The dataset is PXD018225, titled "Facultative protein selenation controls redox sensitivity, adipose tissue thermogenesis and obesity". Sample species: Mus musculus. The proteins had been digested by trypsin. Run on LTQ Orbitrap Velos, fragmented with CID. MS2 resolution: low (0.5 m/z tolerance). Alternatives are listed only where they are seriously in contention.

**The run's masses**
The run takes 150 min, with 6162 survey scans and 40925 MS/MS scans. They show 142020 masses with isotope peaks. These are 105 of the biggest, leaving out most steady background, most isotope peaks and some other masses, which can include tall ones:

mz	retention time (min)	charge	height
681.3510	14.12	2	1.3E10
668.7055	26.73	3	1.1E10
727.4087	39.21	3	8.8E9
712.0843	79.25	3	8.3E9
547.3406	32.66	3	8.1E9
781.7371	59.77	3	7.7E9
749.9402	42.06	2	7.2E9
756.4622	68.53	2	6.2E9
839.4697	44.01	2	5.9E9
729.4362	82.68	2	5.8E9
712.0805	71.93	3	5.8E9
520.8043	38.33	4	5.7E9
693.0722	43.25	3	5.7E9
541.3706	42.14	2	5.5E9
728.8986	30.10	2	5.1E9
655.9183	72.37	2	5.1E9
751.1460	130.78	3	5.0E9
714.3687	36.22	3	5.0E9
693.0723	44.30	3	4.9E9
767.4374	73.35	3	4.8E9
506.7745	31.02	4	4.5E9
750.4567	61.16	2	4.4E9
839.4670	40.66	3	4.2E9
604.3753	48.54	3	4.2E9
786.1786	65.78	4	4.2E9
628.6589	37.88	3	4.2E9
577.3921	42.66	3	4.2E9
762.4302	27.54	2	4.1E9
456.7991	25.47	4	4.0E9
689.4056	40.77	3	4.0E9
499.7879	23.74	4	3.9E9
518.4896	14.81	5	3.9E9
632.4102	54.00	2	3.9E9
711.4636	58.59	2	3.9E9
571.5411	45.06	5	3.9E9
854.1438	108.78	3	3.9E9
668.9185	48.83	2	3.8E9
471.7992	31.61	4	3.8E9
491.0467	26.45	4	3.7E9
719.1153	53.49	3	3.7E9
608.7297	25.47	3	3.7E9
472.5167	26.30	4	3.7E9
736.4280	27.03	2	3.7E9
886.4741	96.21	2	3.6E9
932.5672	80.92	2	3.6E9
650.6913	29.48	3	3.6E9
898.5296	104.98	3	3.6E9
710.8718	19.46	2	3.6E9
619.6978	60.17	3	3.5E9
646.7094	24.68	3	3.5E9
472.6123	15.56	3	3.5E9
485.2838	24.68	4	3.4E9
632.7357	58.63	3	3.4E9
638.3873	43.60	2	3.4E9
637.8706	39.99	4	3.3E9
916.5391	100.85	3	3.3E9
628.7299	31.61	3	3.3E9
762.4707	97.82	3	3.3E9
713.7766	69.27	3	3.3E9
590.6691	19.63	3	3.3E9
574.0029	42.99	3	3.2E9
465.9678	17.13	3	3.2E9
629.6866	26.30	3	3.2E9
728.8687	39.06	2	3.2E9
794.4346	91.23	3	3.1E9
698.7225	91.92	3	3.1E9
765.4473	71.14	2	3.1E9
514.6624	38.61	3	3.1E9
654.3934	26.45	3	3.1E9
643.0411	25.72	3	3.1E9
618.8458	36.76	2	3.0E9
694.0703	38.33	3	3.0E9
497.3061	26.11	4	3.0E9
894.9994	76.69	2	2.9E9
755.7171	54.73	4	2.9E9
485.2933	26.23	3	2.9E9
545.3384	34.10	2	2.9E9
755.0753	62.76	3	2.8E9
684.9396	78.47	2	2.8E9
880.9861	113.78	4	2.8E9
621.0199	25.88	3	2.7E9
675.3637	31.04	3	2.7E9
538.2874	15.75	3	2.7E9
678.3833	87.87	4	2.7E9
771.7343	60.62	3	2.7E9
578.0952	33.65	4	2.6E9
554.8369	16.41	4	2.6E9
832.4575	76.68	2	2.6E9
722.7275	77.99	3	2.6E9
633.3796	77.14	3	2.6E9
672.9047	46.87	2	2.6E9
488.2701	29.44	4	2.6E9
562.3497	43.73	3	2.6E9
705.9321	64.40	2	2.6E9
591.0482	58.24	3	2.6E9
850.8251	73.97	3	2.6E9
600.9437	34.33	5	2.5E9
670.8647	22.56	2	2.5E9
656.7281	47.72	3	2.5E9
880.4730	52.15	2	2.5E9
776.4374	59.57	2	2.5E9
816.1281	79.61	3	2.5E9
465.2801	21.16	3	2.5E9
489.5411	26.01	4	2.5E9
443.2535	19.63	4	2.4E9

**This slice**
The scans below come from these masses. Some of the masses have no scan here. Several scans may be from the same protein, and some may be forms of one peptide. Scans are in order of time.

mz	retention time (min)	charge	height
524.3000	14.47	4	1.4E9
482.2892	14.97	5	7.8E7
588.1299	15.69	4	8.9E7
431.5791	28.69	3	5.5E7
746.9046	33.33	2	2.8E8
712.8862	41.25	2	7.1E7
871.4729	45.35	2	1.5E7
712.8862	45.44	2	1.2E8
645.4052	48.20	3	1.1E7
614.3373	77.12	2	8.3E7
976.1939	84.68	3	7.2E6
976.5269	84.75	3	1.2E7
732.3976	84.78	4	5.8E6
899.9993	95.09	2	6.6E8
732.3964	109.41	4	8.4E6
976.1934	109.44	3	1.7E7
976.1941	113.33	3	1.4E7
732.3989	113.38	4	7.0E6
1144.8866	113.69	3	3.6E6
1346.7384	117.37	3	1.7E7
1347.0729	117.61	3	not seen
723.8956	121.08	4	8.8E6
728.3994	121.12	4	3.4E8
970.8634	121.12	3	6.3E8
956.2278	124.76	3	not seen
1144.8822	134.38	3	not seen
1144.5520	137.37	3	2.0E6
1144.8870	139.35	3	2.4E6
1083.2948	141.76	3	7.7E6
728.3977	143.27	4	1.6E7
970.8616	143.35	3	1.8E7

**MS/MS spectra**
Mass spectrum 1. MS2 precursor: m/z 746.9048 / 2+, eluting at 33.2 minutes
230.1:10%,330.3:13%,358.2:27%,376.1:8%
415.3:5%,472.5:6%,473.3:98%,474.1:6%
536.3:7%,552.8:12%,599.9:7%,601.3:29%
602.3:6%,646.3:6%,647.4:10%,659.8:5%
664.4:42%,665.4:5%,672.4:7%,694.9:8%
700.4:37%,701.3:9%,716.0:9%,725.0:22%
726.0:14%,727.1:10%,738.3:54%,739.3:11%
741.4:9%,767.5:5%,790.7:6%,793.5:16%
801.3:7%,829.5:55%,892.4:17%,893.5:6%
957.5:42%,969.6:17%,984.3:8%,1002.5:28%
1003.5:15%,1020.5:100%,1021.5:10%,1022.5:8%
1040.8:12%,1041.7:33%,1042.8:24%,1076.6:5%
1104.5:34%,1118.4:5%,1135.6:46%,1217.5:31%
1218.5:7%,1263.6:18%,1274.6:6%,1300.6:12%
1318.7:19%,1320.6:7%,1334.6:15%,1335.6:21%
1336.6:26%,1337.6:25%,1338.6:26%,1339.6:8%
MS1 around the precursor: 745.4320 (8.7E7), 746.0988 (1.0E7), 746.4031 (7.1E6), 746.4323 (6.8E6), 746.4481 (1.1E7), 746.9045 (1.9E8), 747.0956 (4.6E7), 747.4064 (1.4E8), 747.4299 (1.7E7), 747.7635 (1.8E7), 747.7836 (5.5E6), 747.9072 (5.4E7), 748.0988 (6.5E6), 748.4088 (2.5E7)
Candidate sequences:
1) (+229.16)-QDQVEQFLTR (99%)
Source protein: 4-hydroxyphenylpyruvate dioxygenase-like protein (Hpdl, Q8K248)
Fragment matches: 1020.5 is y8, 473.3 is b2, 829.5 is b5, 738.3 is parent-18^2, 1135.6 is y9, 664.4 is y5, 957.5 is b6, 700.4 is b4, 1104.5 is b7, 1217.5 is b8, 601.3 is b3, 1002.5 is y8-18, 358.2 is b1, 1318.7 is b9, 892.4 is y7, 793.5 is y6, 330.3 is a1, 1300.6 is b9-18, 647.4 is y5-17, 1021.5 is y8 isotope, 701.3 is b4 isotope, 1218.5 is b8 isotope, 536.3 is y4, 672.4 is a4, 602.3 is b3 isotope, 646.3 is y5-18, 474.1 is b2 isotope, 893.5 is y7 isotope, 1076.6 is a7, 665.4 is y5 isotope

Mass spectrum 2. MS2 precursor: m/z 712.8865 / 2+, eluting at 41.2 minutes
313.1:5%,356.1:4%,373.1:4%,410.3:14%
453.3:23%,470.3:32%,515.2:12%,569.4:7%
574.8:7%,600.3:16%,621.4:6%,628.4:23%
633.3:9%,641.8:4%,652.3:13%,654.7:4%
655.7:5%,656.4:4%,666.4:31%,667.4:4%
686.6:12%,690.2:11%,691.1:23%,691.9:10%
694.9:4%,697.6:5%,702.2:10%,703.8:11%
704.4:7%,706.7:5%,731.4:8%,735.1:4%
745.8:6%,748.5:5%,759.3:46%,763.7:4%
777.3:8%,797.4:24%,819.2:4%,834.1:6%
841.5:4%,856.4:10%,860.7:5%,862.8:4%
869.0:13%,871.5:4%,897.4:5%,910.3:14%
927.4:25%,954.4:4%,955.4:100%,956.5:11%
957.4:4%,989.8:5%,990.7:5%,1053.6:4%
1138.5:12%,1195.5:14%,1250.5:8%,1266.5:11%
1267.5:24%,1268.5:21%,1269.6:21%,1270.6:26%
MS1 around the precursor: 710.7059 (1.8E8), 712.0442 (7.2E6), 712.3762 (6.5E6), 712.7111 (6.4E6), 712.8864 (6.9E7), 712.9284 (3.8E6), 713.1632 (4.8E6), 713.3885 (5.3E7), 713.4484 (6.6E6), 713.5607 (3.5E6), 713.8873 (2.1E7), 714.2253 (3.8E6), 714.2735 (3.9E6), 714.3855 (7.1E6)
Candidate sequences:
1) (+229.16)-GC(+125.05)IMPVPPTR (99%)
Source protein: 4-hydroxyphenylpyruvate dioxygenase-like protein (Hpdl, Q8K248)
Fragment matches: 955.4 is b6, 759.3 is b4, 470.3 is y4, 666.4 is y6, 927.4 is a6, 797.4 is y7, 453.3 is y4-17, 628.4 is b3, 600.3 is a3, 910.3 is y8, 515.2 is b2, 1138.5 is y9, 956.5 is b6 isotope, 703.8 is parent-18^2, 856.4 is b5, 1250.5 is b9, 731.4 is a4, 569.4 is y5, 373.1 is y3, 667.4 is y6 isotope, 356.1 is y3-17

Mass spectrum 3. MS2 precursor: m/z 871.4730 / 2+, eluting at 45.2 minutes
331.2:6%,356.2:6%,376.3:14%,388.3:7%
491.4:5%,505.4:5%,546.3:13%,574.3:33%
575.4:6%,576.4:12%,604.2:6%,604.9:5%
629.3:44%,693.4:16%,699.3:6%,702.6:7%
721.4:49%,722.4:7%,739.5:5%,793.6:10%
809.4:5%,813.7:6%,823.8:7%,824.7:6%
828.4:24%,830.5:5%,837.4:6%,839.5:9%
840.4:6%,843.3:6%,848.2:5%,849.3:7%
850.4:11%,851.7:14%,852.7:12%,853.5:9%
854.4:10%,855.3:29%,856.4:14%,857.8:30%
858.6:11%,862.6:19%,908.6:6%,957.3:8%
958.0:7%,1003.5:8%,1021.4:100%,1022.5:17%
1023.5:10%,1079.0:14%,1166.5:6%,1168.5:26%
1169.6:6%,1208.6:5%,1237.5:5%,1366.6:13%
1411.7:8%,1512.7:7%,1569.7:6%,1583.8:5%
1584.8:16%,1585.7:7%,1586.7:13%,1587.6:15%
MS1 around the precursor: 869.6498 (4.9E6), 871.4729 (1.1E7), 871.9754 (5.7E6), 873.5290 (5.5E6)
Candidate sequences:
1) (+229.16)-TGWFPANYAEK(+229.16) (99%)
Source protein: Intersectin-1 (Itsn1, Q9Z0R4)
Fragment matches: 1021.4 is y7, 721.4 is b4, 574.3 is b3, 1168.5 is y8, 862.6 is parent-18^2, 1022.5 is y7 isotope, 693.4 is a4, 376.3 is y1, 1366.6 is b10, 546.3 is a3, 576.4 is y3, 1411.7 is y10, 1003.5 is b7, 388.3 is b2, 575.4 is b3 isotope, 1169.6 is y8 isotope, 331.2 is b1, 1166.5 is b8, 505.4 is y2, 739.5 is y4

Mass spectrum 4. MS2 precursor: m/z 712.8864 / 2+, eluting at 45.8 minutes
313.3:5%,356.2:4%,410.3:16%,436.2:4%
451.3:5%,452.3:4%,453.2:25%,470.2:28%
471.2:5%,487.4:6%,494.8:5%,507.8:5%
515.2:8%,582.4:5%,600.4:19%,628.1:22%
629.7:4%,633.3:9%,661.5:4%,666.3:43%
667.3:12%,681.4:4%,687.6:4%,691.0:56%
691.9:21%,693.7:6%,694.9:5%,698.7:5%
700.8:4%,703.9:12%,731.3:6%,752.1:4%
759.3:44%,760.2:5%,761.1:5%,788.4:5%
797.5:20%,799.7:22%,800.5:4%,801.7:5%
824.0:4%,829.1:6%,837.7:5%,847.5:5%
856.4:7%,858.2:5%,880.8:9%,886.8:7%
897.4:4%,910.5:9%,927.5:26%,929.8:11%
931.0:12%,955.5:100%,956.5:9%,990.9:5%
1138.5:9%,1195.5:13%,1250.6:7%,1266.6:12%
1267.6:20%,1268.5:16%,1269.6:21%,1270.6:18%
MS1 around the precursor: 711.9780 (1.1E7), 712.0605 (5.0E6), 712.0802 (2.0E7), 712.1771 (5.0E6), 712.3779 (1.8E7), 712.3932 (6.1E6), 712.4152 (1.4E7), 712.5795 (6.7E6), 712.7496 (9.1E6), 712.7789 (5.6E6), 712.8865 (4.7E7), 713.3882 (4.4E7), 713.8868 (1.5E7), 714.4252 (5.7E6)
Same precursor as scan 2, but 5 min later. The peaks in common include scan 2's b5, b6, b9, y4, y6, y7, y8 and y9.
Candidate sequences:
1) (+229.16)-GC(+125.05)IMPVPPTR (99%)
Source protein: 4-hydroxyphenylpyruvate dioxygenase-like protein (Hpdl, Q8K248)
Fragment matches: 955.5 is b6, 759.3 is b4, 666.3 is y6, 470.2 is y4, 927.5 is a6, 453.2 is y4-17, 797.5 is y7, 600.4 is a3, 667.3 is y6 isotope, 703.9 is parent-18^2, 1138.5 is y9, 956.5 is b6 isotope, 910.5 is y8, 515.2 is b2, 856.4 is b5, 1250.6 is b9, 731.3 is a4, 471.2 is y4 isotope, 760.2 is b4 isotope, 356.2 is y3-17

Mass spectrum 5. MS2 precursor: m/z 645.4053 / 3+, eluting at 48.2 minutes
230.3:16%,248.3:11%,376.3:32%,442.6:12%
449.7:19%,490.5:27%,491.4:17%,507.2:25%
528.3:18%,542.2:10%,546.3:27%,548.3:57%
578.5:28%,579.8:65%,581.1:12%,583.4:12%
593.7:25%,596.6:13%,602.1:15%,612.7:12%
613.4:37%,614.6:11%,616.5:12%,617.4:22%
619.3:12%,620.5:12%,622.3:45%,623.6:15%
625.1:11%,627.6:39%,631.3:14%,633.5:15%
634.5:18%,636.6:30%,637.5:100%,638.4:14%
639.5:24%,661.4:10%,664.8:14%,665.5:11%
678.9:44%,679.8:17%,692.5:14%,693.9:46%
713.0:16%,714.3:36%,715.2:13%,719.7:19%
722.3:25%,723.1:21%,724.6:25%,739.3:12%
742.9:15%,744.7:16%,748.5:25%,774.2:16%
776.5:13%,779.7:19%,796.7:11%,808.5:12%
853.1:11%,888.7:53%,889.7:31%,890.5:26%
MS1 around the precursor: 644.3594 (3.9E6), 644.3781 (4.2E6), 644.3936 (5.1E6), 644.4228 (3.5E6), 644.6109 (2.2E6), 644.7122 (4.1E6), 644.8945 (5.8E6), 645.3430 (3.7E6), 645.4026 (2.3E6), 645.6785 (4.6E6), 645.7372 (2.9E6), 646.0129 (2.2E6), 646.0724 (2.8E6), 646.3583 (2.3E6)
Candidate sequences:
1) (+229.16)-LK(+229.16)IAGNMGLAMK(+229.16) (99%)
Source protein: Sterol carrier protein 2 (Scp2, P32020)
Fragment matches: 622.3 is b8^2, 678.9 is b9^2, 613.4 is b8-18^2, 714.3 is b10^2, 376.3 is y1, 578.5 is y3, 748.5 is y5, 507.2 is y2, 639.5 is parent-18^3, 528.3 is b6^2, 796.7 is y11^2 or b3-17

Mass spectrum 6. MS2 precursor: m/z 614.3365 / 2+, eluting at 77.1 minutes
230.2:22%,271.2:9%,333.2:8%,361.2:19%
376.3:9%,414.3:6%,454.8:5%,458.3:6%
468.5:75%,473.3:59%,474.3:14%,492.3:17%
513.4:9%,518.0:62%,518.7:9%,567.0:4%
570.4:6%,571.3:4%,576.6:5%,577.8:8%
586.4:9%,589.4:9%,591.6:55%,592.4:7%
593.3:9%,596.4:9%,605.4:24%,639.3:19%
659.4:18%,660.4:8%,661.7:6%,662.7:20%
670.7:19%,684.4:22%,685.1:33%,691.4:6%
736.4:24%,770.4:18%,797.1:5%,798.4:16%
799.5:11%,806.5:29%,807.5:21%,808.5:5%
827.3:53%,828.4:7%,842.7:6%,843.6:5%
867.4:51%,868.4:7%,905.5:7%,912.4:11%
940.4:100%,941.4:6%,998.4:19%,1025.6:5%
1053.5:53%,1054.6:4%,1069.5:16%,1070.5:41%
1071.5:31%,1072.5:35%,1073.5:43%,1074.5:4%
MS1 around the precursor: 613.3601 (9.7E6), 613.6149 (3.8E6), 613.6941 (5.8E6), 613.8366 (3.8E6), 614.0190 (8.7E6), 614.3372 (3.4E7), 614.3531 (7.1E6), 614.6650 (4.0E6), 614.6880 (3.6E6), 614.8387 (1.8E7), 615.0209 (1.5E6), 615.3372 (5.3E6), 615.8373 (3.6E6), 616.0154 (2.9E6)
Candidate sequences:
1) (+229.16)-MMFMGLIR (99%)
Source protein: Peroxiredoxin-like 2A (Prxl2a, Q9CYH2)
Fragment matches: 940.4 is b6, 1053.5 is b7, 827.3 is b5, 867.4 is y7, 605.4 is parent-18^2, 736.4 is y6, 361.2 is b1, 639.3 is b3, 770.4 is b4, 492.3 is b2, 912.4 is a6, 589.4 is y5, 271.2 is y2-17, 333.2 is a1, 868.4 is y7 isotope, 828.4 is b5 isotope, 941.4 is b6 isotope, 458.3 is y4, 1025.6 is a7, 1054.6 is b7 isotope

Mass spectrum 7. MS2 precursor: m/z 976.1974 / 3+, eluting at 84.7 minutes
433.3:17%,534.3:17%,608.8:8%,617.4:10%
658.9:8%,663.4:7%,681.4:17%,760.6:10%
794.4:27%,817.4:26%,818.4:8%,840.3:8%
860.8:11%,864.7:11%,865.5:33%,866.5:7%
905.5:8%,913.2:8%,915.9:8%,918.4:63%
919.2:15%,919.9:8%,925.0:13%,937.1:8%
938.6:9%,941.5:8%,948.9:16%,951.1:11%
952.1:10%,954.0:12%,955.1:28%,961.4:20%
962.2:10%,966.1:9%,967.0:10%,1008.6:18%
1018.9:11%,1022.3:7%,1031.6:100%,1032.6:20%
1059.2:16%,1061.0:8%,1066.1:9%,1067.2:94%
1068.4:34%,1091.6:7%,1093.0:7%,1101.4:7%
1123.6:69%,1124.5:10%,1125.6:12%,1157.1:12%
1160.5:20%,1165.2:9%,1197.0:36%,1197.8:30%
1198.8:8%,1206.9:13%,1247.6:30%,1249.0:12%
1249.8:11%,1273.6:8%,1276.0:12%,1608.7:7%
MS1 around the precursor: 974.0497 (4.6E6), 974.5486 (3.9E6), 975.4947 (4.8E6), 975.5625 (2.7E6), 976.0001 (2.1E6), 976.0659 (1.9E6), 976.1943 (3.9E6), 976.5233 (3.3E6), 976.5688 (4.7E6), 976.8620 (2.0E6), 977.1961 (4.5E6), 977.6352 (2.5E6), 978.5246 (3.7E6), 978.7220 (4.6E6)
Candidate sequences:
1) (+229.16)-K(+229.16)ADC(+125.05)TITMADSDLLALM(+15.99)TGK(+229.16) (99%)
Source protein: Sterol carrier protein 2 (Scp2, P32020)
Fragment matches: 1031.6 is b14^2, 1067.2 is b15^2, 1123.6 is b16^2, 918.4 is b12^2, 1197.0 is b17^2, 865.5 is y6, 1247.6 is b18^2, 794.4 is y5, 817.4 is b10^2, 681.4 is y4, 433.3 is y2, 534.3 is y3, 1276.0 is b19^2, 860.8 is b11^2, 966.1 is b13-18^2, 608.8 is b6^2, 913.2 is y15^2, 658.9 is b7^2, 866.5 is y6 isotope, 1091.6 is y8, 663.4 is y4-18

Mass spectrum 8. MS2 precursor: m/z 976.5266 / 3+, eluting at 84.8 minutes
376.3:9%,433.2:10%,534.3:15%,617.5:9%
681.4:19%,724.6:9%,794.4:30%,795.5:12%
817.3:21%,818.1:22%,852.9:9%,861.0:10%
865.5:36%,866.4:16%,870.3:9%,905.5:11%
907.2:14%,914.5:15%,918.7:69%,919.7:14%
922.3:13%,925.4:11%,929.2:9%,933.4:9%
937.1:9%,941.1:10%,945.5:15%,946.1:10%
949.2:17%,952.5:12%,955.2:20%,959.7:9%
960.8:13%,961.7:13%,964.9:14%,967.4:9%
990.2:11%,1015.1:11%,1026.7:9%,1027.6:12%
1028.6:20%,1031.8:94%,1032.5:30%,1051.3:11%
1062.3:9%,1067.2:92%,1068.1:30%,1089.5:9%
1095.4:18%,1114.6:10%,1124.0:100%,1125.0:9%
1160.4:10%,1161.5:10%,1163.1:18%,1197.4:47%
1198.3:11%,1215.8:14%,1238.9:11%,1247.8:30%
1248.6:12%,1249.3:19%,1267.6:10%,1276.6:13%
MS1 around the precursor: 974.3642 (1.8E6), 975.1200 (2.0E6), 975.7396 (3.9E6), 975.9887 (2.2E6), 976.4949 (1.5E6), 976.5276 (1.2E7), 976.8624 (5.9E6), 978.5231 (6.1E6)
Candidate sequences:
1) (+229.16)-K(+229.16)ADC(+125.05)TITMADSDLLALM(+15.99)TGK(+229.16) at M+1 (99%)
Source protein: Sterol carrier protein 2 (Scp2, P32020)
Fragment matches: 1124.0 is b16^2, 1031.8 is b14^2, 1067.2 is b15^2, 918.7 is b12^2, 1197.4 is b17^2, 865.5 is y6, 794.4 is y5, 1247.8 is b18^2, 817.3 is b10^2, 681.4 is y4, 866.4 is y6 isotope, 534.3 is y3, 795.5 is y5 isotope, 433.2 is y2 or y6^2, 861.0 is b11^2, 376.3 is y1, 724.6 is b8^2

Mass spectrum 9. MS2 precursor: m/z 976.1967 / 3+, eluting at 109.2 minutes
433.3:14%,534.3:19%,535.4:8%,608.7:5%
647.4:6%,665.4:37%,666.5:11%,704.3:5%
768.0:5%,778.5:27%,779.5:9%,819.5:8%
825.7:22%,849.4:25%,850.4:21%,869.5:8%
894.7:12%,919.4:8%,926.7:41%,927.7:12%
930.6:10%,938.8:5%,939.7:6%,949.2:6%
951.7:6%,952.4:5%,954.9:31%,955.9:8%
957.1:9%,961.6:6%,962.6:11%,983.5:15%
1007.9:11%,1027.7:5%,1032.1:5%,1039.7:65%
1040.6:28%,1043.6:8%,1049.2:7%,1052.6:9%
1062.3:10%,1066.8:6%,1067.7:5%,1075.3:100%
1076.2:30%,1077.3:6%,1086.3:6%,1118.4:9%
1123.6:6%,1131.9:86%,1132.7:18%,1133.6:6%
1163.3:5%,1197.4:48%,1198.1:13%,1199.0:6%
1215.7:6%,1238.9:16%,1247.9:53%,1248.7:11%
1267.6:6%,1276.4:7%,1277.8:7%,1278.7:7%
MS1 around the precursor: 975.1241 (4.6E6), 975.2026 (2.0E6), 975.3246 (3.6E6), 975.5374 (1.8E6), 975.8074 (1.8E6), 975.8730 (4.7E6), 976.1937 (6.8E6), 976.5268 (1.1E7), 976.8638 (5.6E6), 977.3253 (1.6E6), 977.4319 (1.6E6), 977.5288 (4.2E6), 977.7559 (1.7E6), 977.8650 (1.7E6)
The same precursor as scan 7, but 25 min later. A modification may sit on another residue here, which would move the fragments between the two sites. The peaks in common include scan 7's b17^2, b18^2, y2 and y3.
Candidate sequences:
1) (+229.16)-K(+229.16)ADC(+125.05)TITM(+15.99)ADSDLLALMTGK(+229.16) (99%)
Source protein: Sterol carrier protein 2 (Scp2, P32020)
Fragment matches: 1075.3 is b15^2, 1131.9 is b16^2, 1039.7 is b14^2, 1247.9 is b18^2, 1197.4 is b17^2, 926.7 is b12^2, 665.4 is y4, 778.5 is y5, 849.4 is y6, 825.7 is b10^2, 534.3 is y3, 433.3 is y2, 666.5 is y4 isotope, 962.6 is y7, 779.5 is y5 isotope, 535.4 is y3 isotope, 1277.8 is y10, 1278.7 is y10 isotope, 1215.7 is b6, 647.4 is y4-18, 768.0 is b9^2

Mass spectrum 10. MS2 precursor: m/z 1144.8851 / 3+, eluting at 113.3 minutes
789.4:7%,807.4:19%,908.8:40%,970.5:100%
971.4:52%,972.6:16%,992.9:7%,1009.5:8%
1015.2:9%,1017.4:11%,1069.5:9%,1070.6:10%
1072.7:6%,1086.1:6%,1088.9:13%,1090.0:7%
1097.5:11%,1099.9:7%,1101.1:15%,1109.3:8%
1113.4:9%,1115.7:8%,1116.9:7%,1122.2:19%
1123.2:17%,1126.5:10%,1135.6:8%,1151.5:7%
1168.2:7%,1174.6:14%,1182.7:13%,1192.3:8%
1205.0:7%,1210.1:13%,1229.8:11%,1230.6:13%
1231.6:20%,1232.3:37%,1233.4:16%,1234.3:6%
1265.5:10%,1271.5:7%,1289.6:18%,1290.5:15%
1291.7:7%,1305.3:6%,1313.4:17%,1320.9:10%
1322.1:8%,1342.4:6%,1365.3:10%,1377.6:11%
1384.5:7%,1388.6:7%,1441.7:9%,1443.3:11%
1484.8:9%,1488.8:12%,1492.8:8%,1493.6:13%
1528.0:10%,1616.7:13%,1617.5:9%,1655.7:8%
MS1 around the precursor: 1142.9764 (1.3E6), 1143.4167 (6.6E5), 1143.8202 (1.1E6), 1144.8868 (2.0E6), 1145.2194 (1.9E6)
Candidate sequences:
1) (+229.16)-ALEDAQ(+0.98)IPYSAVEQAC(+125.05)VGYVYGDSTSGQR (60%)
2) (+229.16)-ALEDAQIPYSAVEQAC(+125.05)VGYVYGDSTSGQR at M+1 (15%)
Deamidation and a 13C precursor both add about 1 Da.
Source protein: Sterol carrier protein 2 (Scp2, P32020), if the peptide is right
Fragment matches, assuming the first: 970.5 is y9, 971.4 is y9 isotope, 908.8 is y16^2 or b15^2, 1232.3 is b20^2, 1231.6 is y22^2 or b9, 807.4 is y8, 1289.6 is y12, 1101.1 is b18^2, 1290.5 is y12 isotope, 1182.7 is b19^2, 1616.7 is y14, 1493.6 is b25^2, 1488.8 is b12, 1443.3 is b24^2, 1069.5 is y10, 1617.5 is y14 isotope, 1484.8 is b25-18^2, 789.4 is y8-18, 1388.6 is y13, 1271.5 is y12-18, 1342.4 is b22^2, 1072.7 is b17^2

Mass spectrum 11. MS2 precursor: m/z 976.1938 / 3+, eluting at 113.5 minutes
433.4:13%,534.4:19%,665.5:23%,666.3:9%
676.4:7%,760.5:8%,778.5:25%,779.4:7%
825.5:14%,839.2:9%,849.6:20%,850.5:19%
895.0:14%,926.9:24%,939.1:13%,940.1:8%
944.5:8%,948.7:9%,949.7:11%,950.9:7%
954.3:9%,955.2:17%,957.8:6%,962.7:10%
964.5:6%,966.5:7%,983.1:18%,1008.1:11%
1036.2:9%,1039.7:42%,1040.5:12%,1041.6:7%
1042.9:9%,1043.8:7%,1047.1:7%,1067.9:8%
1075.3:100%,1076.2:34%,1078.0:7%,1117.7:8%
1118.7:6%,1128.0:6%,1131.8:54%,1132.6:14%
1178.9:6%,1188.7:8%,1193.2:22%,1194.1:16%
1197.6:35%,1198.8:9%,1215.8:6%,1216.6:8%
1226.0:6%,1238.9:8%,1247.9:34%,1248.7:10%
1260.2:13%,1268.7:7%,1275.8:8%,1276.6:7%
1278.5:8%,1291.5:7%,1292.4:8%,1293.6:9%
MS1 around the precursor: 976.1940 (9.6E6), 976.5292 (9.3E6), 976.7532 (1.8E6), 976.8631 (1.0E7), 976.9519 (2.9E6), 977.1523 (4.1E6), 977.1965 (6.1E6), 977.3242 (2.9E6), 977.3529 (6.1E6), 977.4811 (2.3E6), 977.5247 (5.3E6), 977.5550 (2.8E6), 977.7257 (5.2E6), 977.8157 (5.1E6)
The same precursor as scan 9, but 4 min later. Recurring here: scan 9's b16^2, b18^2, y2, y3, y4, y5, y6 and y7.
Candidate sequences:
1) (+229.16)-K(+229.16)ADC(+125.05)TITM(+15.99)ADSDLLALMTGK(+229.16) (99%)
Source protein: Sterol carrier protein 2 (Scp2, P32020)
Fragment matches: 1075.3 is b15^2, 1131.8 is b16^2, 1039.7 is b14^2, 1247.9 is b18^2, 778.5 is y5, 926.9 is b12^2, 665.5 is y4, 849.6 is y6, 534.4 is y3, 983.1 is b13^2, 825.5 is b10^2, 433.4 is y2, 962.7 is y7, 666.3 is y4 isotope, 760.5 is y5-18, 1238.9 is b18-18^2, 779.4 is y5 isotope, 1215.8 is b6

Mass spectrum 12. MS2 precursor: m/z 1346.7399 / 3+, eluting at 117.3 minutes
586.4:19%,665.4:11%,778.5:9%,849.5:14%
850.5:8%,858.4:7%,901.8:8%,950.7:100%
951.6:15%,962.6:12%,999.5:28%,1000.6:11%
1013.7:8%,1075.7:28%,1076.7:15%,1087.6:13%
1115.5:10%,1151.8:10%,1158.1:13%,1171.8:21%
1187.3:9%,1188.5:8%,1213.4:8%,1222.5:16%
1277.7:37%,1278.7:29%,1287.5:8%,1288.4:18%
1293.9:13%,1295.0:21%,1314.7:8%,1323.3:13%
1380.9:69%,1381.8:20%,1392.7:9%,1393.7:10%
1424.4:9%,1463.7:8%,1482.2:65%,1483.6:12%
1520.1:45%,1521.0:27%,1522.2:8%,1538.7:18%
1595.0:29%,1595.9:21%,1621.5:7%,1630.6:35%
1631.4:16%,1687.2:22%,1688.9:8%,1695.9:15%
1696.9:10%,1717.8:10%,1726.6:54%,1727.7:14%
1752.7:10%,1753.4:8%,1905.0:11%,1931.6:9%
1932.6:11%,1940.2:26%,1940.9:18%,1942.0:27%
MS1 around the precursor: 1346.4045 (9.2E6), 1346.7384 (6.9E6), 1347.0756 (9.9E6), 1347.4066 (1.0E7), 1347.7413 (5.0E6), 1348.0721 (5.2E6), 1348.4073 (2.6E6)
Candidate sequences:
1) (+229.16)-GSVLPNSDK(+229.16)K(+229.16)ADC(+125.05)TITMADSDLLALMTGK(+229.16) at M+1 (98%)
Source protein: Sterol carrier protein 2 (Scp2, P32020)
Fragment matches: 950.7 is b12^2, 1380.9 is b19^2, 1482.2 is b21^2, 1726.6 is y25^2, 1520.1 is y21^2, 1277.7 is y10, 1630.6 is b24^2, 1278.7 is y10 isotope, 1595.0 is b23^2, 999.5 is b8, 1075.7 is y8, 1687.2 is b25^2, 1171.8 is b15^2, 586.4 is b4, 1538.7 is b22^2, 1076.7 is y8 isotope, 1695.9 is y14, 849.5 is y6, 1087.6 is b24^3, 1323.3 is b18^2, 962.6 is y7, 1000.6 is b8 isotope, 665.4 is y4, 1696.9 is y14 isotope, 1115.5 is b14^2, 1752.7 is b26^2, 1392.7 is y11, 1424.4 is b20^2, 778.5 is y5, 850.5 is y6 isotope, 1013.7 is y21^3, 1463.7 is y12

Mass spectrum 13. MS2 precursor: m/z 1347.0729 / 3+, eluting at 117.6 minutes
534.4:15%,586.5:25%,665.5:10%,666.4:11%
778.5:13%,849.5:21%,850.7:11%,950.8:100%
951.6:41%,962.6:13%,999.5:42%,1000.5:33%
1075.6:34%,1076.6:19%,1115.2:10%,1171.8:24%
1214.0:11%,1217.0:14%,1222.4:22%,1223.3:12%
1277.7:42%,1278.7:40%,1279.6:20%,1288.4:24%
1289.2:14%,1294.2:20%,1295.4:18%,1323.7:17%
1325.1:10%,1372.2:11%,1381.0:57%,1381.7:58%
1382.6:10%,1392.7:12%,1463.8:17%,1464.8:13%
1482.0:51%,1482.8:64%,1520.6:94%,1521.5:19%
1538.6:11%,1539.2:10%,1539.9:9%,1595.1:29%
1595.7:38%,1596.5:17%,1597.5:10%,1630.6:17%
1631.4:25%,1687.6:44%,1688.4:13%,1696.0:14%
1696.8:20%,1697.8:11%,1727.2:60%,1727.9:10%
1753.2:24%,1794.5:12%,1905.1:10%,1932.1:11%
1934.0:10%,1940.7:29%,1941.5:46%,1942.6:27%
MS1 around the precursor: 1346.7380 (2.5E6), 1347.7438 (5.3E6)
Candidate sequences:
1) (+229.16)-GSVLPNSDK(+229.16)K(+229.16)ADC(+125.05)TITMADSDLLALMTGK(+229.16) at M+2 (50%)
2) (+229.16)-GSVLPN(+0.98)SDK(+229.16)K(+229.16)ADC(+125.05)TITMADSDLLALMTGK(+229.16) at M+1 (45%)
Deamidation and a 13C precursor both add about 1 Da.
Source protein: Sterol carrier protein 2 (Scp2, P32020)
Fragment matches, assuming the first: 950.8 is b12^2, 1381.0 is b19^2, 1482.0 is b21^2, 1277.7 is y10, 999.5 is b8, 1278.7 is y10 isotope, 1075.6 is y8, 1000.5 is b8 isotope, 1595.1 is b23^2, 586.5 is b4, 1171.8 is b15^2, 1222.4 is b16^2, 849.5 is y6, 1076.6 is y8 isotope, 1630.6 is b24^2, 1463.8 is y12, 534.4 is y3, 1696.0 is y14 or b10-18, 1464.8 is y12 isotope, 962.6 is y7, 778.5 is y5, 1392.7 is y11, 850.7 is y6 isotope, 1538.6 is b22^2, 665.5 is y4 or b5-18, 1115.2 is b14^2

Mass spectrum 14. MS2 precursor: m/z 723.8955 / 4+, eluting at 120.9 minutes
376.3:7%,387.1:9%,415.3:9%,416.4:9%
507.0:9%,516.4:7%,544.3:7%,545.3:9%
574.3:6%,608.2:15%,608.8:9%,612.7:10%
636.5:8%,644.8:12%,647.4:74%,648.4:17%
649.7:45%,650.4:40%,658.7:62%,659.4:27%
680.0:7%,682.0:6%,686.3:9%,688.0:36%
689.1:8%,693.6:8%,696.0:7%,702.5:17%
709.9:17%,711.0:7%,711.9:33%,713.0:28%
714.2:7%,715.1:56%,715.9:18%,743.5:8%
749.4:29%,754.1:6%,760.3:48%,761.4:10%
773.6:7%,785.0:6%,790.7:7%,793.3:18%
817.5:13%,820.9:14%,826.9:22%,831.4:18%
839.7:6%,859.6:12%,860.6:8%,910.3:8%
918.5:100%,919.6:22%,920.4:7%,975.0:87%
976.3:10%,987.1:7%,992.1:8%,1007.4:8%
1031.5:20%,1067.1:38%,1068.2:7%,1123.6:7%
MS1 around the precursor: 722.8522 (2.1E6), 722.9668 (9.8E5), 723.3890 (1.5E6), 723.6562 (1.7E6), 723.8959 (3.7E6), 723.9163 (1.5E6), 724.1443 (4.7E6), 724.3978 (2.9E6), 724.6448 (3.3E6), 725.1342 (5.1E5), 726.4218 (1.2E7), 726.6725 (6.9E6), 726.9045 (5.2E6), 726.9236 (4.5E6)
Compared with scan 7, the neutral mass is about 34.02 Da lighter. Recurring here: that scan's b10^2, b12^2, b14^2, b15^2 and b16^2. Shifted by that mass: that scan's y4 to 647.4, y5 to 760.3, y6 to 831.4.
Candidate sequences:
1) (+229.16)-K(+229.16)ADC(+125.05)TITMADSDLLALMT(-18.01)GK(+229.16) (85%)
Source protein: Sterol carrier protein 2 (Scp2, P32020)
Fragment matches: 918.5 is b12^2, 975.0 is b13^2, 647.4 is y4, 658.7 is b7^2 or b2, 760.3 is y5, 1067.1 is b15^2, 688.0 is y11^2, 1031.5 is b14^2, 831.4 is y6, 648.4 is y4 isotope, 817.5 is b10^2, 761.4 is y5 isotope, 416.4 is y6^2 or y2-17, 415.3 is y2-18, 743.5 is y5-17, 516.4 is y3, 773.6 is b3, 1123.6 is b16^2, 376.3 is y1, 839.7 is y14^2

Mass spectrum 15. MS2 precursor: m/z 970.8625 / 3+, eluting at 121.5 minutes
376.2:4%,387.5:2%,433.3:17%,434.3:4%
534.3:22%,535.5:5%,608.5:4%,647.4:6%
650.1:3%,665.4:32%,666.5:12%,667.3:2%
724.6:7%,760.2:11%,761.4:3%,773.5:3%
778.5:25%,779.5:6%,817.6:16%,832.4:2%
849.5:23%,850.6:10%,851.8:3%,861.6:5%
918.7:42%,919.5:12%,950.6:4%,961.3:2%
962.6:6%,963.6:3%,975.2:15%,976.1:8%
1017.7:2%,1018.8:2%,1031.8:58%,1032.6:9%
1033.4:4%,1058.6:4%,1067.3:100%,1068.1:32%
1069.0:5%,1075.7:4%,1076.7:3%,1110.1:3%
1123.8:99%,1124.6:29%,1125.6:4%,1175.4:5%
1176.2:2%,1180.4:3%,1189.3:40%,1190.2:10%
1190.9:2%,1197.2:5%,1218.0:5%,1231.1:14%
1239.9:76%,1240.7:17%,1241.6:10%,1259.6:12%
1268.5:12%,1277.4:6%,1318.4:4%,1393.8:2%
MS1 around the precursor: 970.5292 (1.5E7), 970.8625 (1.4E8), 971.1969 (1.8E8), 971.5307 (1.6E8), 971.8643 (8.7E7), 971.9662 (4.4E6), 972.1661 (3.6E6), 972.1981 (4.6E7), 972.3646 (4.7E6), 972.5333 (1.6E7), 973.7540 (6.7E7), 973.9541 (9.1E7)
Relative to scan 11, this peptide measures about 15.99 Da lighter. The peaks in common include that scan's y2, y3, y4, y5, y6 and y7. Shifted by that mass, divided by the ion's charge: scan 11's b10^2 to 817.6, b12^2 to 918.7, b13^2 to 975.2, b14^2 to 1031.8, b15^2 to 1067.3.
Candidate sequences:
1) (+229.16)-K(+229.16)ADC(+125.05)TITMADSDLLALMTGK(+229.16) (99%)
Source protein: Sterol carrier protein 2 (Scp2, P32020)
Fragment matches: 1067.3 is b15^2, 1123.8 is b16^2, 1239.9 is b18^2, 1031.8 is b14^2, 918.7 is b12^2, 1189.3 is b17^2, 665.4 is y4, 778.5 is y5, 849.5 is y6, 534.3 is y3, 433.3 is y2, 817.6 is b10^2, 975.2 is b13^2, 1231.1 is b18-18^2 or b18-17^2, 1268.5 is b19^2, 666.5 is y4 isotope, 1259.6 is b19-18^2 or b19-17^2, 760.2 is b9^2, 850.6 is y6 isotope, 962.6 is y7, 779.5 is y5 isotope, 647.4 is y4-18, 535.5 is y3 isotope, 608.5 is b6^2, 1075.7 is y8, 376.2 is y1, 434.3 is y2 isotope, 773.5 is b3, 963.6 is y7 isotope, 1076.7 is y8 isotope

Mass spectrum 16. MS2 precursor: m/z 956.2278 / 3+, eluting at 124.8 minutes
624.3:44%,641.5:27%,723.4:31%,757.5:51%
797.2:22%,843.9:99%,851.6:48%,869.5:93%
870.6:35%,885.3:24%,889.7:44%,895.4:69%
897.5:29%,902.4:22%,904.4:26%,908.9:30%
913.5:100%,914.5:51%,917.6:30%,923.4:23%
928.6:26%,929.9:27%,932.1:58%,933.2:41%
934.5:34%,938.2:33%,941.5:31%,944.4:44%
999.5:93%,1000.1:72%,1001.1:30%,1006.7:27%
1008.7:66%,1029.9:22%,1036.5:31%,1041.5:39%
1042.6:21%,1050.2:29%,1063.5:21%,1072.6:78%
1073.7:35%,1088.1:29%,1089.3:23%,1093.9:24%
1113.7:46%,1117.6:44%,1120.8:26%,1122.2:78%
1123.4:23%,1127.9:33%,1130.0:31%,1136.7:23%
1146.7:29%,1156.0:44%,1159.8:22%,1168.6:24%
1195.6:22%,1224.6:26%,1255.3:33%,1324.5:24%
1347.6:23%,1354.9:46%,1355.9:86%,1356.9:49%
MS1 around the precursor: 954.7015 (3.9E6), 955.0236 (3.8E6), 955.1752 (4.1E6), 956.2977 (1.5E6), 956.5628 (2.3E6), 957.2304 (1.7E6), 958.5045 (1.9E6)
Candidate sequences:
1) (+229.16)-QGILLDGDK(+229.16)DEFLLQVFTK(+229.16) (99%)
Source protein: 4-hydroxyphenylpyruvate dioxygenase-like protein (Hpdl, Q8K248)
Fragment matches: 913.5 is y11^2, 999.5 is y13^2, 869.5 is b6, 1122.2 is b16^2, 1072.6 is b15^2, 895.4 is b12^2, 1008.7 is b14^2, 757.5 is b10^2, 851.6 is y5, 1113.7 is y15^2, 624.3 is y3, 1041.5 is b8, 870.6 is b6 isotope, 1255.3 is y18^2, 723.4 is y4, 641.5 is b4, 1224.6 is y8, 1195.6 is b17^2, 1042.6 is b8 isotope

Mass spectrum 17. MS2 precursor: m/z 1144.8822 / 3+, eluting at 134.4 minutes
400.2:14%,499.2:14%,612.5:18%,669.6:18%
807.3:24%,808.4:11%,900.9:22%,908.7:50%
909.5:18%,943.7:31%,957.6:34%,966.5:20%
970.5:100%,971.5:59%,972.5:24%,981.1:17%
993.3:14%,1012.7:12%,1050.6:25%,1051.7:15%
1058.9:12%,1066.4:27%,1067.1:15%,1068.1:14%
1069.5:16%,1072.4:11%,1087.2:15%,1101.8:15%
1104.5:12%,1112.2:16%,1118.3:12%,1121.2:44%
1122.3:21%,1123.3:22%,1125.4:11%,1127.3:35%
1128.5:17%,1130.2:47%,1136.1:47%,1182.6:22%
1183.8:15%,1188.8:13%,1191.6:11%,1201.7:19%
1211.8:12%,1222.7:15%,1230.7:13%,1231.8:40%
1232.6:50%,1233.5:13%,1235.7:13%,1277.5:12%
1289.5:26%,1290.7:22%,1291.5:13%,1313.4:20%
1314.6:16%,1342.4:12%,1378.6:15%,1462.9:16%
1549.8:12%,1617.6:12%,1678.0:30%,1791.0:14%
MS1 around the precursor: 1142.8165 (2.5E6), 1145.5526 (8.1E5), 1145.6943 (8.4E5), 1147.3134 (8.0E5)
Candidate sequences:
1) (+229.16)-ALEDAQ(+0.98)IPYSAVEQAC(+125.05)VGYVYGDSTSGQR (35%)
2) (+229.16)-ALEDAQIPYSAVEQ(+0.98)AC(+125.05)VGYVYGDSTSGQR (25%)
3) (+229.16)-ALEDAQIPYSAVEQAC(+125.05)VGYVYGDSTSGQ(+0.98)R (10%)
The peaks do not settle the modification site.
Source protein: Sterol carrier protein 2 (Scp2, P32020), if the peptide is right
Fragment matches, assuming the first: 970.5 is y9, 1232.6 is y11, 908.7 is y16^2, 1231.8 is y22^2 or b9, 1289.5 is y12, 1050.6 is b8-18, 807.3 is y8, 1290.7 is a10, 1182.6 is b19^2, 1069.5 is y10, 1051.7 is b8-18 isotope, 1101.8 is y20^2, 1233.5 is y11 isotope, 1342.4 is b22^2, 808.4 is y8 isotope

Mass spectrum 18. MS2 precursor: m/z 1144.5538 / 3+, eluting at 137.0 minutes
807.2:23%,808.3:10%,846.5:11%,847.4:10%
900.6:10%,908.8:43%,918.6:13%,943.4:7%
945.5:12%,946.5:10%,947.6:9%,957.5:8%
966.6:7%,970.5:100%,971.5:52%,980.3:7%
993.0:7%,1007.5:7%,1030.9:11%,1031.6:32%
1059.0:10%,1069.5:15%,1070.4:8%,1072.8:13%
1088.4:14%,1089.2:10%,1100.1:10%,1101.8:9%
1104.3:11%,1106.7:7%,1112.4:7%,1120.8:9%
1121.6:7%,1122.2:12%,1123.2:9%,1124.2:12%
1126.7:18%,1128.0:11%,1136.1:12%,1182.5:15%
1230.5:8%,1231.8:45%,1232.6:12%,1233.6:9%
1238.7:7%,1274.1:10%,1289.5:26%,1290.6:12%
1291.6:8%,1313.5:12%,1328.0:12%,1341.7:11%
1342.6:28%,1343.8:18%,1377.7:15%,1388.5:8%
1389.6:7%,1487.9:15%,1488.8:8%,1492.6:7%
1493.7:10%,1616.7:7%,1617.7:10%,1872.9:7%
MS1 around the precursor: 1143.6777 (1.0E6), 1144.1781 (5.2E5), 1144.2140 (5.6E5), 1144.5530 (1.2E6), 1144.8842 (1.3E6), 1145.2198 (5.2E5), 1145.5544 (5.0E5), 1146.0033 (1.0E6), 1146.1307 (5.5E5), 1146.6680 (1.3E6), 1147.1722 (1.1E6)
Candidate sequences:
1) (+229.16)-ALEDAQIPYSAVEQAC(+125.05)VGYVYGDSTSGQR (90%)
Source protein: Sterol carrier protein 2 (Scp2, P32020)
Fragment matches: 970.5 is b7 or y9, 1231.8 is b20^2 or y22^2, 908.8 is b15^2 or y16^2, 1289.5 is y12, 807.2 is y8, 1069.5 is y10, 1232.6 is y11, 1290.6 is y12 isotope, 1341.7 is b22^2, 808.3 is y8 isotope, 1101.8 is y20^2, 1233.6 is y11 isotope, 1070.4 is y10 isotope, 1230.5 is b9, 1388.5 is y13, 1389.6 is y13 isotope

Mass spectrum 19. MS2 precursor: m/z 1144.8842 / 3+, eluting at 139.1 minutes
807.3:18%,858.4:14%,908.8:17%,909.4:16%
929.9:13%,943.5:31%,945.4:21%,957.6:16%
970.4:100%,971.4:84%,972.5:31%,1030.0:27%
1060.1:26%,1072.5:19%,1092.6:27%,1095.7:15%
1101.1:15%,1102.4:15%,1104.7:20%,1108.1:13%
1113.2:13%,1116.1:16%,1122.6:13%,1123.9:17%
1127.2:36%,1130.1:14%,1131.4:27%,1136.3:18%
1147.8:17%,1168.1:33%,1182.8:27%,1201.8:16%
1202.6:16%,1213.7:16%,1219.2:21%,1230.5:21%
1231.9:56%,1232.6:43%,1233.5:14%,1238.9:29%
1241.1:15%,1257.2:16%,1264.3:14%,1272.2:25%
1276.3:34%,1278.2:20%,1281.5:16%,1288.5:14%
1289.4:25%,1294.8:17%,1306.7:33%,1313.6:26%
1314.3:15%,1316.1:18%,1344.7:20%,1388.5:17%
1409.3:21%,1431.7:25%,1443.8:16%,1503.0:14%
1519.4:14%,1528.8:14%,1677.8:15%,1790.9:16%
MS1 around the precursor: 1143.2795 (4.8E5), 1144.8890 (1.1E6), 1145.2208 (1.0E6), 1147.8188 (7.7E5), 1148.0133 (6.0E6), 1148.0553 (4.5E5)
Candidate sequences:
1) (+229.16)-ALEDAQ(+0.98)IPYSAVEQAC(+125.05)VGYVYGDSTSGQR (45%)
2) (+229.16)-ALEDAQIPYSAVEQ(+0.98)AC(+125.05)VGYVYGDSTSGQR (10%)
The peaks do not settle the modification site.
Source protein: Sterol carrier protein 2 (Scp2, P32020), if the peptide is right
Fragment matches, assuming the first: 970.4 is y9, 1231.9 is y22^2, 1232.6 is y11, 1182.8 is b19^2, 1313.6 is b21^2, 1289.4 is y12, 1072.5 is b17^2, 807.3 is y8, 1388.5 is y13 or y25^2, 908.8 is y16^2 or b15^2, 1213.7 is b9-18, 1101.1 is b18^2, 1233.5 is y11 isotope, 858.4 is b6, 1288.5 is y23^2

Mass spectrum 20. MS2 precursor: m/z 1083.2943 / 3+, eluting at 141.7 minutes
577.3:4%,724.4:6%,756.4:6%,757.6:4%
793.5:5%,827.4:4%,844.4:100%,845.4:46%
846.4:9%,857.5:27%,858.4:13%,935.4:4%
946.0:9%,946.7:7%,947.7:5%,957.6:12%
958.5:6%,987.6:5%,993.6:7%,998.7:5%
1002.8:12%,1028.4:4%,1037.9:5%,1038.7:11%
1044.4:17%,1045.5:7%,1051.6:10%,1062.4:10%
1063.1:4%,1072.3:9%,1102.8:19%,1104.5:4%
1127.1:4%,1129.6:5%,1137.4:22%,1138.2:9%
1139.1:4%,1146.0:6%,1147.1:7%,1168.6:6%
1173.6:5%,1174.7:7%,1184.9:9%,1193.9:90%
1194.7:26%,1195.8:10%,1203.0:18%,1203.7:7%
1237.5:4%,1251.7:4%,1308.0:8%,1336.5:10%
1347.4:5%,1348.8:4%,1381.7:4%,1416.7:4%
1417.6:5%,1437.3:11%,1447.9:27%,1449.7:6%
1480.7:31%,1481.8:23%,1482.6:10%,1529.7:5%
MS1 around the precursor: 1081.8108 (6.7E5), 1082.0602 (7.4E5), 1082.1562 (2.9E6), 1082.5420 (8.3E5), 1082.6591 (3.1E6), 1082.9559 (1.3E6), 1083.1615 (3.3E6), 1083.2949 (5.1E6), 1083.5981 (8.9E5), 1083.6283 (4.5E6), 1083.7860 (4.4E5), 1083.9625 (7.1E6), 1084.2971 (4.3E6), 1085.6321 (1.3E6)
Candidate sequences:
1) (+229.16)-LTALQ(+0.98)TPPNNTVPTLVLAESLPGLNSK(+229.16) (35%)
2) (+229.16)-LTALQTPPNN(+0.98)TVPTLVLAESLPGLNSK(+229.16) (25%)
3) (+229.16)-LTALQTPPN(+0.98)NTVPTLVLAESLPGLNSK(+229.16) (20%)
The peaks do not settle the modification site.
Source protein: 4-hydroxyphenylpyruvate dioxygenase-like protein (Hpdl, Q8K248)
Fragment matches, assuming the first: 844.4 is y6, 1193.9 is b21-18^2, 845.4 is y6 isotope, 1480.7 is b12, 1481.8 is b12 isotope, 1137.4 is b20-18^2, 1102.8 is b19^2, 1203.0 is b21^2, 1002.8 is b17^2, 957.6 is y7, 1437.3 is b26^2, 1336.5 is b24^2, 946.0 is b16^2, 1147.1 is y20^2, 993.6 is b17-18^2, 958.5 is y7 isotope, 1146.0 is b20^2, 1173.6 is y9, 577.3 is y3, 1381.7 is b11

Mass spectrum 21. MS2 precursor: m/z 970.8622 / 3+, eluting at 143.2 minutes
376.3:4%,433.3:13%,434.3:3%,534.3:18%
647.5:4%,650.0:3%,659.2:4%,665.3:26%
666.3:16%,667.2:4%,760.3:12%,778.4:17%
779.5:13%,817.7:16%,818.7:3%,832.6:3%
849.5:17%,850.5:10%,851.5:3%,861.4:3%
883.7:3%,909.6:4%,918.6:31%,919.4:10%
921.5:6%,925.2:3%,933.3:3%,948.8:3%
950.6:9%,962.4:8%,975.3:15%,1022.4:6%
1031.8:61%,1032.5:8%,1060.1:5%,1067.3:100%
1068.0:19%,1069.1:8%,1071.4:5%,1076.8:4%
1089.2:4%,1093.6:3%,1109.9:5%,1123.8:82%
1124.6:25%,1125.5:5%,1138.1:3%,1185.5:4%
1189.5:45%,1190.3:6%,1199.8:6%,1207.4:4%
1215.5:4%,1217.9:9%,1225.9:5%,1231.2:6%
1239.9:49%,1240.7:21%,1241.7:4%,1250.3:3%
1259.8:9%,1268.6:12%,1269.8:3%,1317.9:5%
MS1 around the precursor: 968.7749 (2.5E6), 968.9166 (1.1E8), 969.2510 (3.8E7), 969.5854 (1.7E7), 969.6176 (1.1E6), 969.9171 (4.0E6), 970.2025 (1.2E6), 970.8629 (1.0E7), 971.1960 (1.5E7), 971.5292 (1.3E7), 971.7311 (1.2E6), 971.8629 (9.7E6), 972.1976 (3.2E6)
Same precursor as scan 15, but 22 min later. The peaks in common include that scan's b19^2, y1, y2, y3, y4, y5, y6 and y7.
Candidate sequences:
1) (+229.16)-K(+229.16)ADC(+125.05)TITMADSDLLALMTGK(+229.16) (99%)
Source protein: Sterol carrier protein 2 (Scp2, P32020)
Fragment matches: 1067.3 is b15^2, 1123.8 is b16^2, 1031.8 is b14^2, 1239.9 is b18^2, 1189.5 is b17^2, 918.6 is b12^2, 665.3 is y4, 534.3 is y3, 778.4 is y5, 849.5 is y6, 817.7 is b10^2, 975.3 is b13^2, 433.3 is y2, 760.3 is b9^2 or y5-18, 1268.6 is b19^2, 850.5 is y6 isotope, 962.4 is y7, 1215.5 is b6, 376.3 is y1, 434.3 is y2 isotope

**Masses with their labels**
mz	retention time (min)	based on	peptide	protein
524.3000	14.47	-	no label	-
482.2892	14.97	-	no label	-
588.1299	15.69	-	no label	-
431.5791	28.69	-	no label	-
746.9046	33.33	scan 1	(+229.16)-QDQVEQFLTR	Hpdl
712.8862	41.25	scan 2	(+229.16)-GC(+125.05)IMPVPPTR	Hpdl
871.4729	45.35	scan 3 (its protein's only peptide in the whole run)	(+229.16)-TGWFPANYAEK(+229.16)	Itsn1 (rests on one peptide)
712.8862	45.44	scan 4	(+229.16)-GC(+125.05)IMPVPPTR	Hpdl
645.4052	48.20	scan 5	(+229.16)-LK(+229.16)IAGNMGLAMK(+229.16)	Scp2
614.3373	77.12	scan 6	(+229.16)-MMFMGLIR	Prxl2a
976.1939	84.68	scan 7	(+229.16)-K(+229.16)ADC(+125.05)TITMADSDLLALM(+15.99)TGK(+229.16)	Scp2
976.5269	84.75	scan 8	(+229.16)-K(+229.16)ADC(+125.05)TITMADSDLLALM(+15.99)TGK(+229.16) at M+1	Scp2
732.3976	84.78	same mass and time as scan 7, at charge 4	(+229.16)-K(+229.16)ADC(+125.05)TITMADSDLLALM(+15.99)TGK(+229.16)	Scp2
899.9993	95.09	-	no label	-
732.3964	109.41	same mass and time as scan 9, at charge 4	(+229.16)-K(+229.16)ADC(+125.05)TITM(+15.99)ADSDLLALMTGK(+229.16)	Scp2
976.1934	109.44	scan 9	(+229.16)-K(+229.16)ADC(+125.05)TITM(+15.99)ADSDLLALMTGK(+229.16)	Scp2
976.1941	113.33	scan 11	(+229.16)-K(+229.16)ADC(+125.05)TITM(+15.99)ADSDLLALMTGK(+229.16)	Scp2
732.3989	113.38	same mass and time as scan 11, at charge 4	(+229.16)-K(+229.16)ADC(+125.05)TITM(+15.99)ADSDLLALMTGK(+229.16)	Scp2
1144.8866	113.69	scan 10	(+229.16)-ALEDAQ(+0.98)IPYSAVEQAC(+125.05)VGYVYGDSTSGQR (uncertain)	Scp2, if the peptide is right
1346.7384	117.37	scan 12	(+229.16)-GSVLPNSDK(+229.16)K(+229.16)ADC(+125.05)TITMADSDLLALMTGK(+229.16) at M+1	Scp2
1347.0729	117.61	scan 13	(+229.16)-GSVLPNSDK(+229.16)K(+229.16)ADC(+125.05)TITMADSDLLALMTGK(+229.16) at M+2 (uncertain)	Scp2
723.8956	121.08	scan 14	(+229.16)-K(+229.16)ADC(+125.05)TITMADSDLLALMT(-18.01)GK(+229.16)	Scp2
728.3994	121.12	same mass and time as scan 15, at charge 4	(+229.16)-K(+229.16)ADC(+125.05)TITMADSDLLALMTGK(+229.16)	Scp2
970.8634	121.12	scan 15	(+229.16)-K(+229.16)ADC(+125.05)TITMADSDLLALMTGK(+229.16)	Scp2
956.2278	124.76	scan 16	(+229.16)-QGILLDGDK(+229.16)DEFLLQVFTK(+229.16)	Hpdl
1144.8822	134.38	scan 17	(+229.16)-ALEDAQ(+0.98)IPYSAVEQAC(+125.05)VGYVYGDSTSGQR (only a guess)	Scp2, if the peptide is right
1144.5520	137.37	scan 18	(+229.16)-ALEDAQIPYSAVEQAC(+125.05)VGYVYGDSTSGQR	Scp2
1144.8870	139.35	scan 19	(+229.16)-ALEDAQ(+0.98)IPYSAVEQAC(+125.05)VGYVYGDSTSGQR (only a guess)	Scp2, if the peptide is right
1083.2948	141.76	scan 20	(+229.16)-LTALQ(+0.98)TPPNNTVPTLVLAESLPGLNSK(+229.16) (site uncertain)	Hpdl
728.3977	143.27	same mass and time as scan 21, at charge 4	(+229.16)-K(+229.16)ADC(+125.05)TITMADSDLLALMTGK(+229.16)	Scp2
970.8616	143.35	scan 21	(+229.16)-K(+229.16)ADC(+125.05)TITMADSDLLALMTGK(+229.16)	Scp2

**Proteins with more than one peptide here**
- Scans 1, 2, 4, 16 and 20: 4 peptides of 4-hydroxyphenylpyruvate dioxygenase-like protein (Hpdl, Q8K248). These scans cover residues 99-108, 214-250 and 310-328 of its 371 residues.
- Scans 5, 7, 8, 9, 11, 12, 13, 14, 15, 18 and 21: 4 peptides of Sterol carrier protein 2 (Scp2, P32020). These scans cover residues 46-74, 483-511 and 523-534 of its 547 residues. Scans 10, 17 and 19 may belong here too.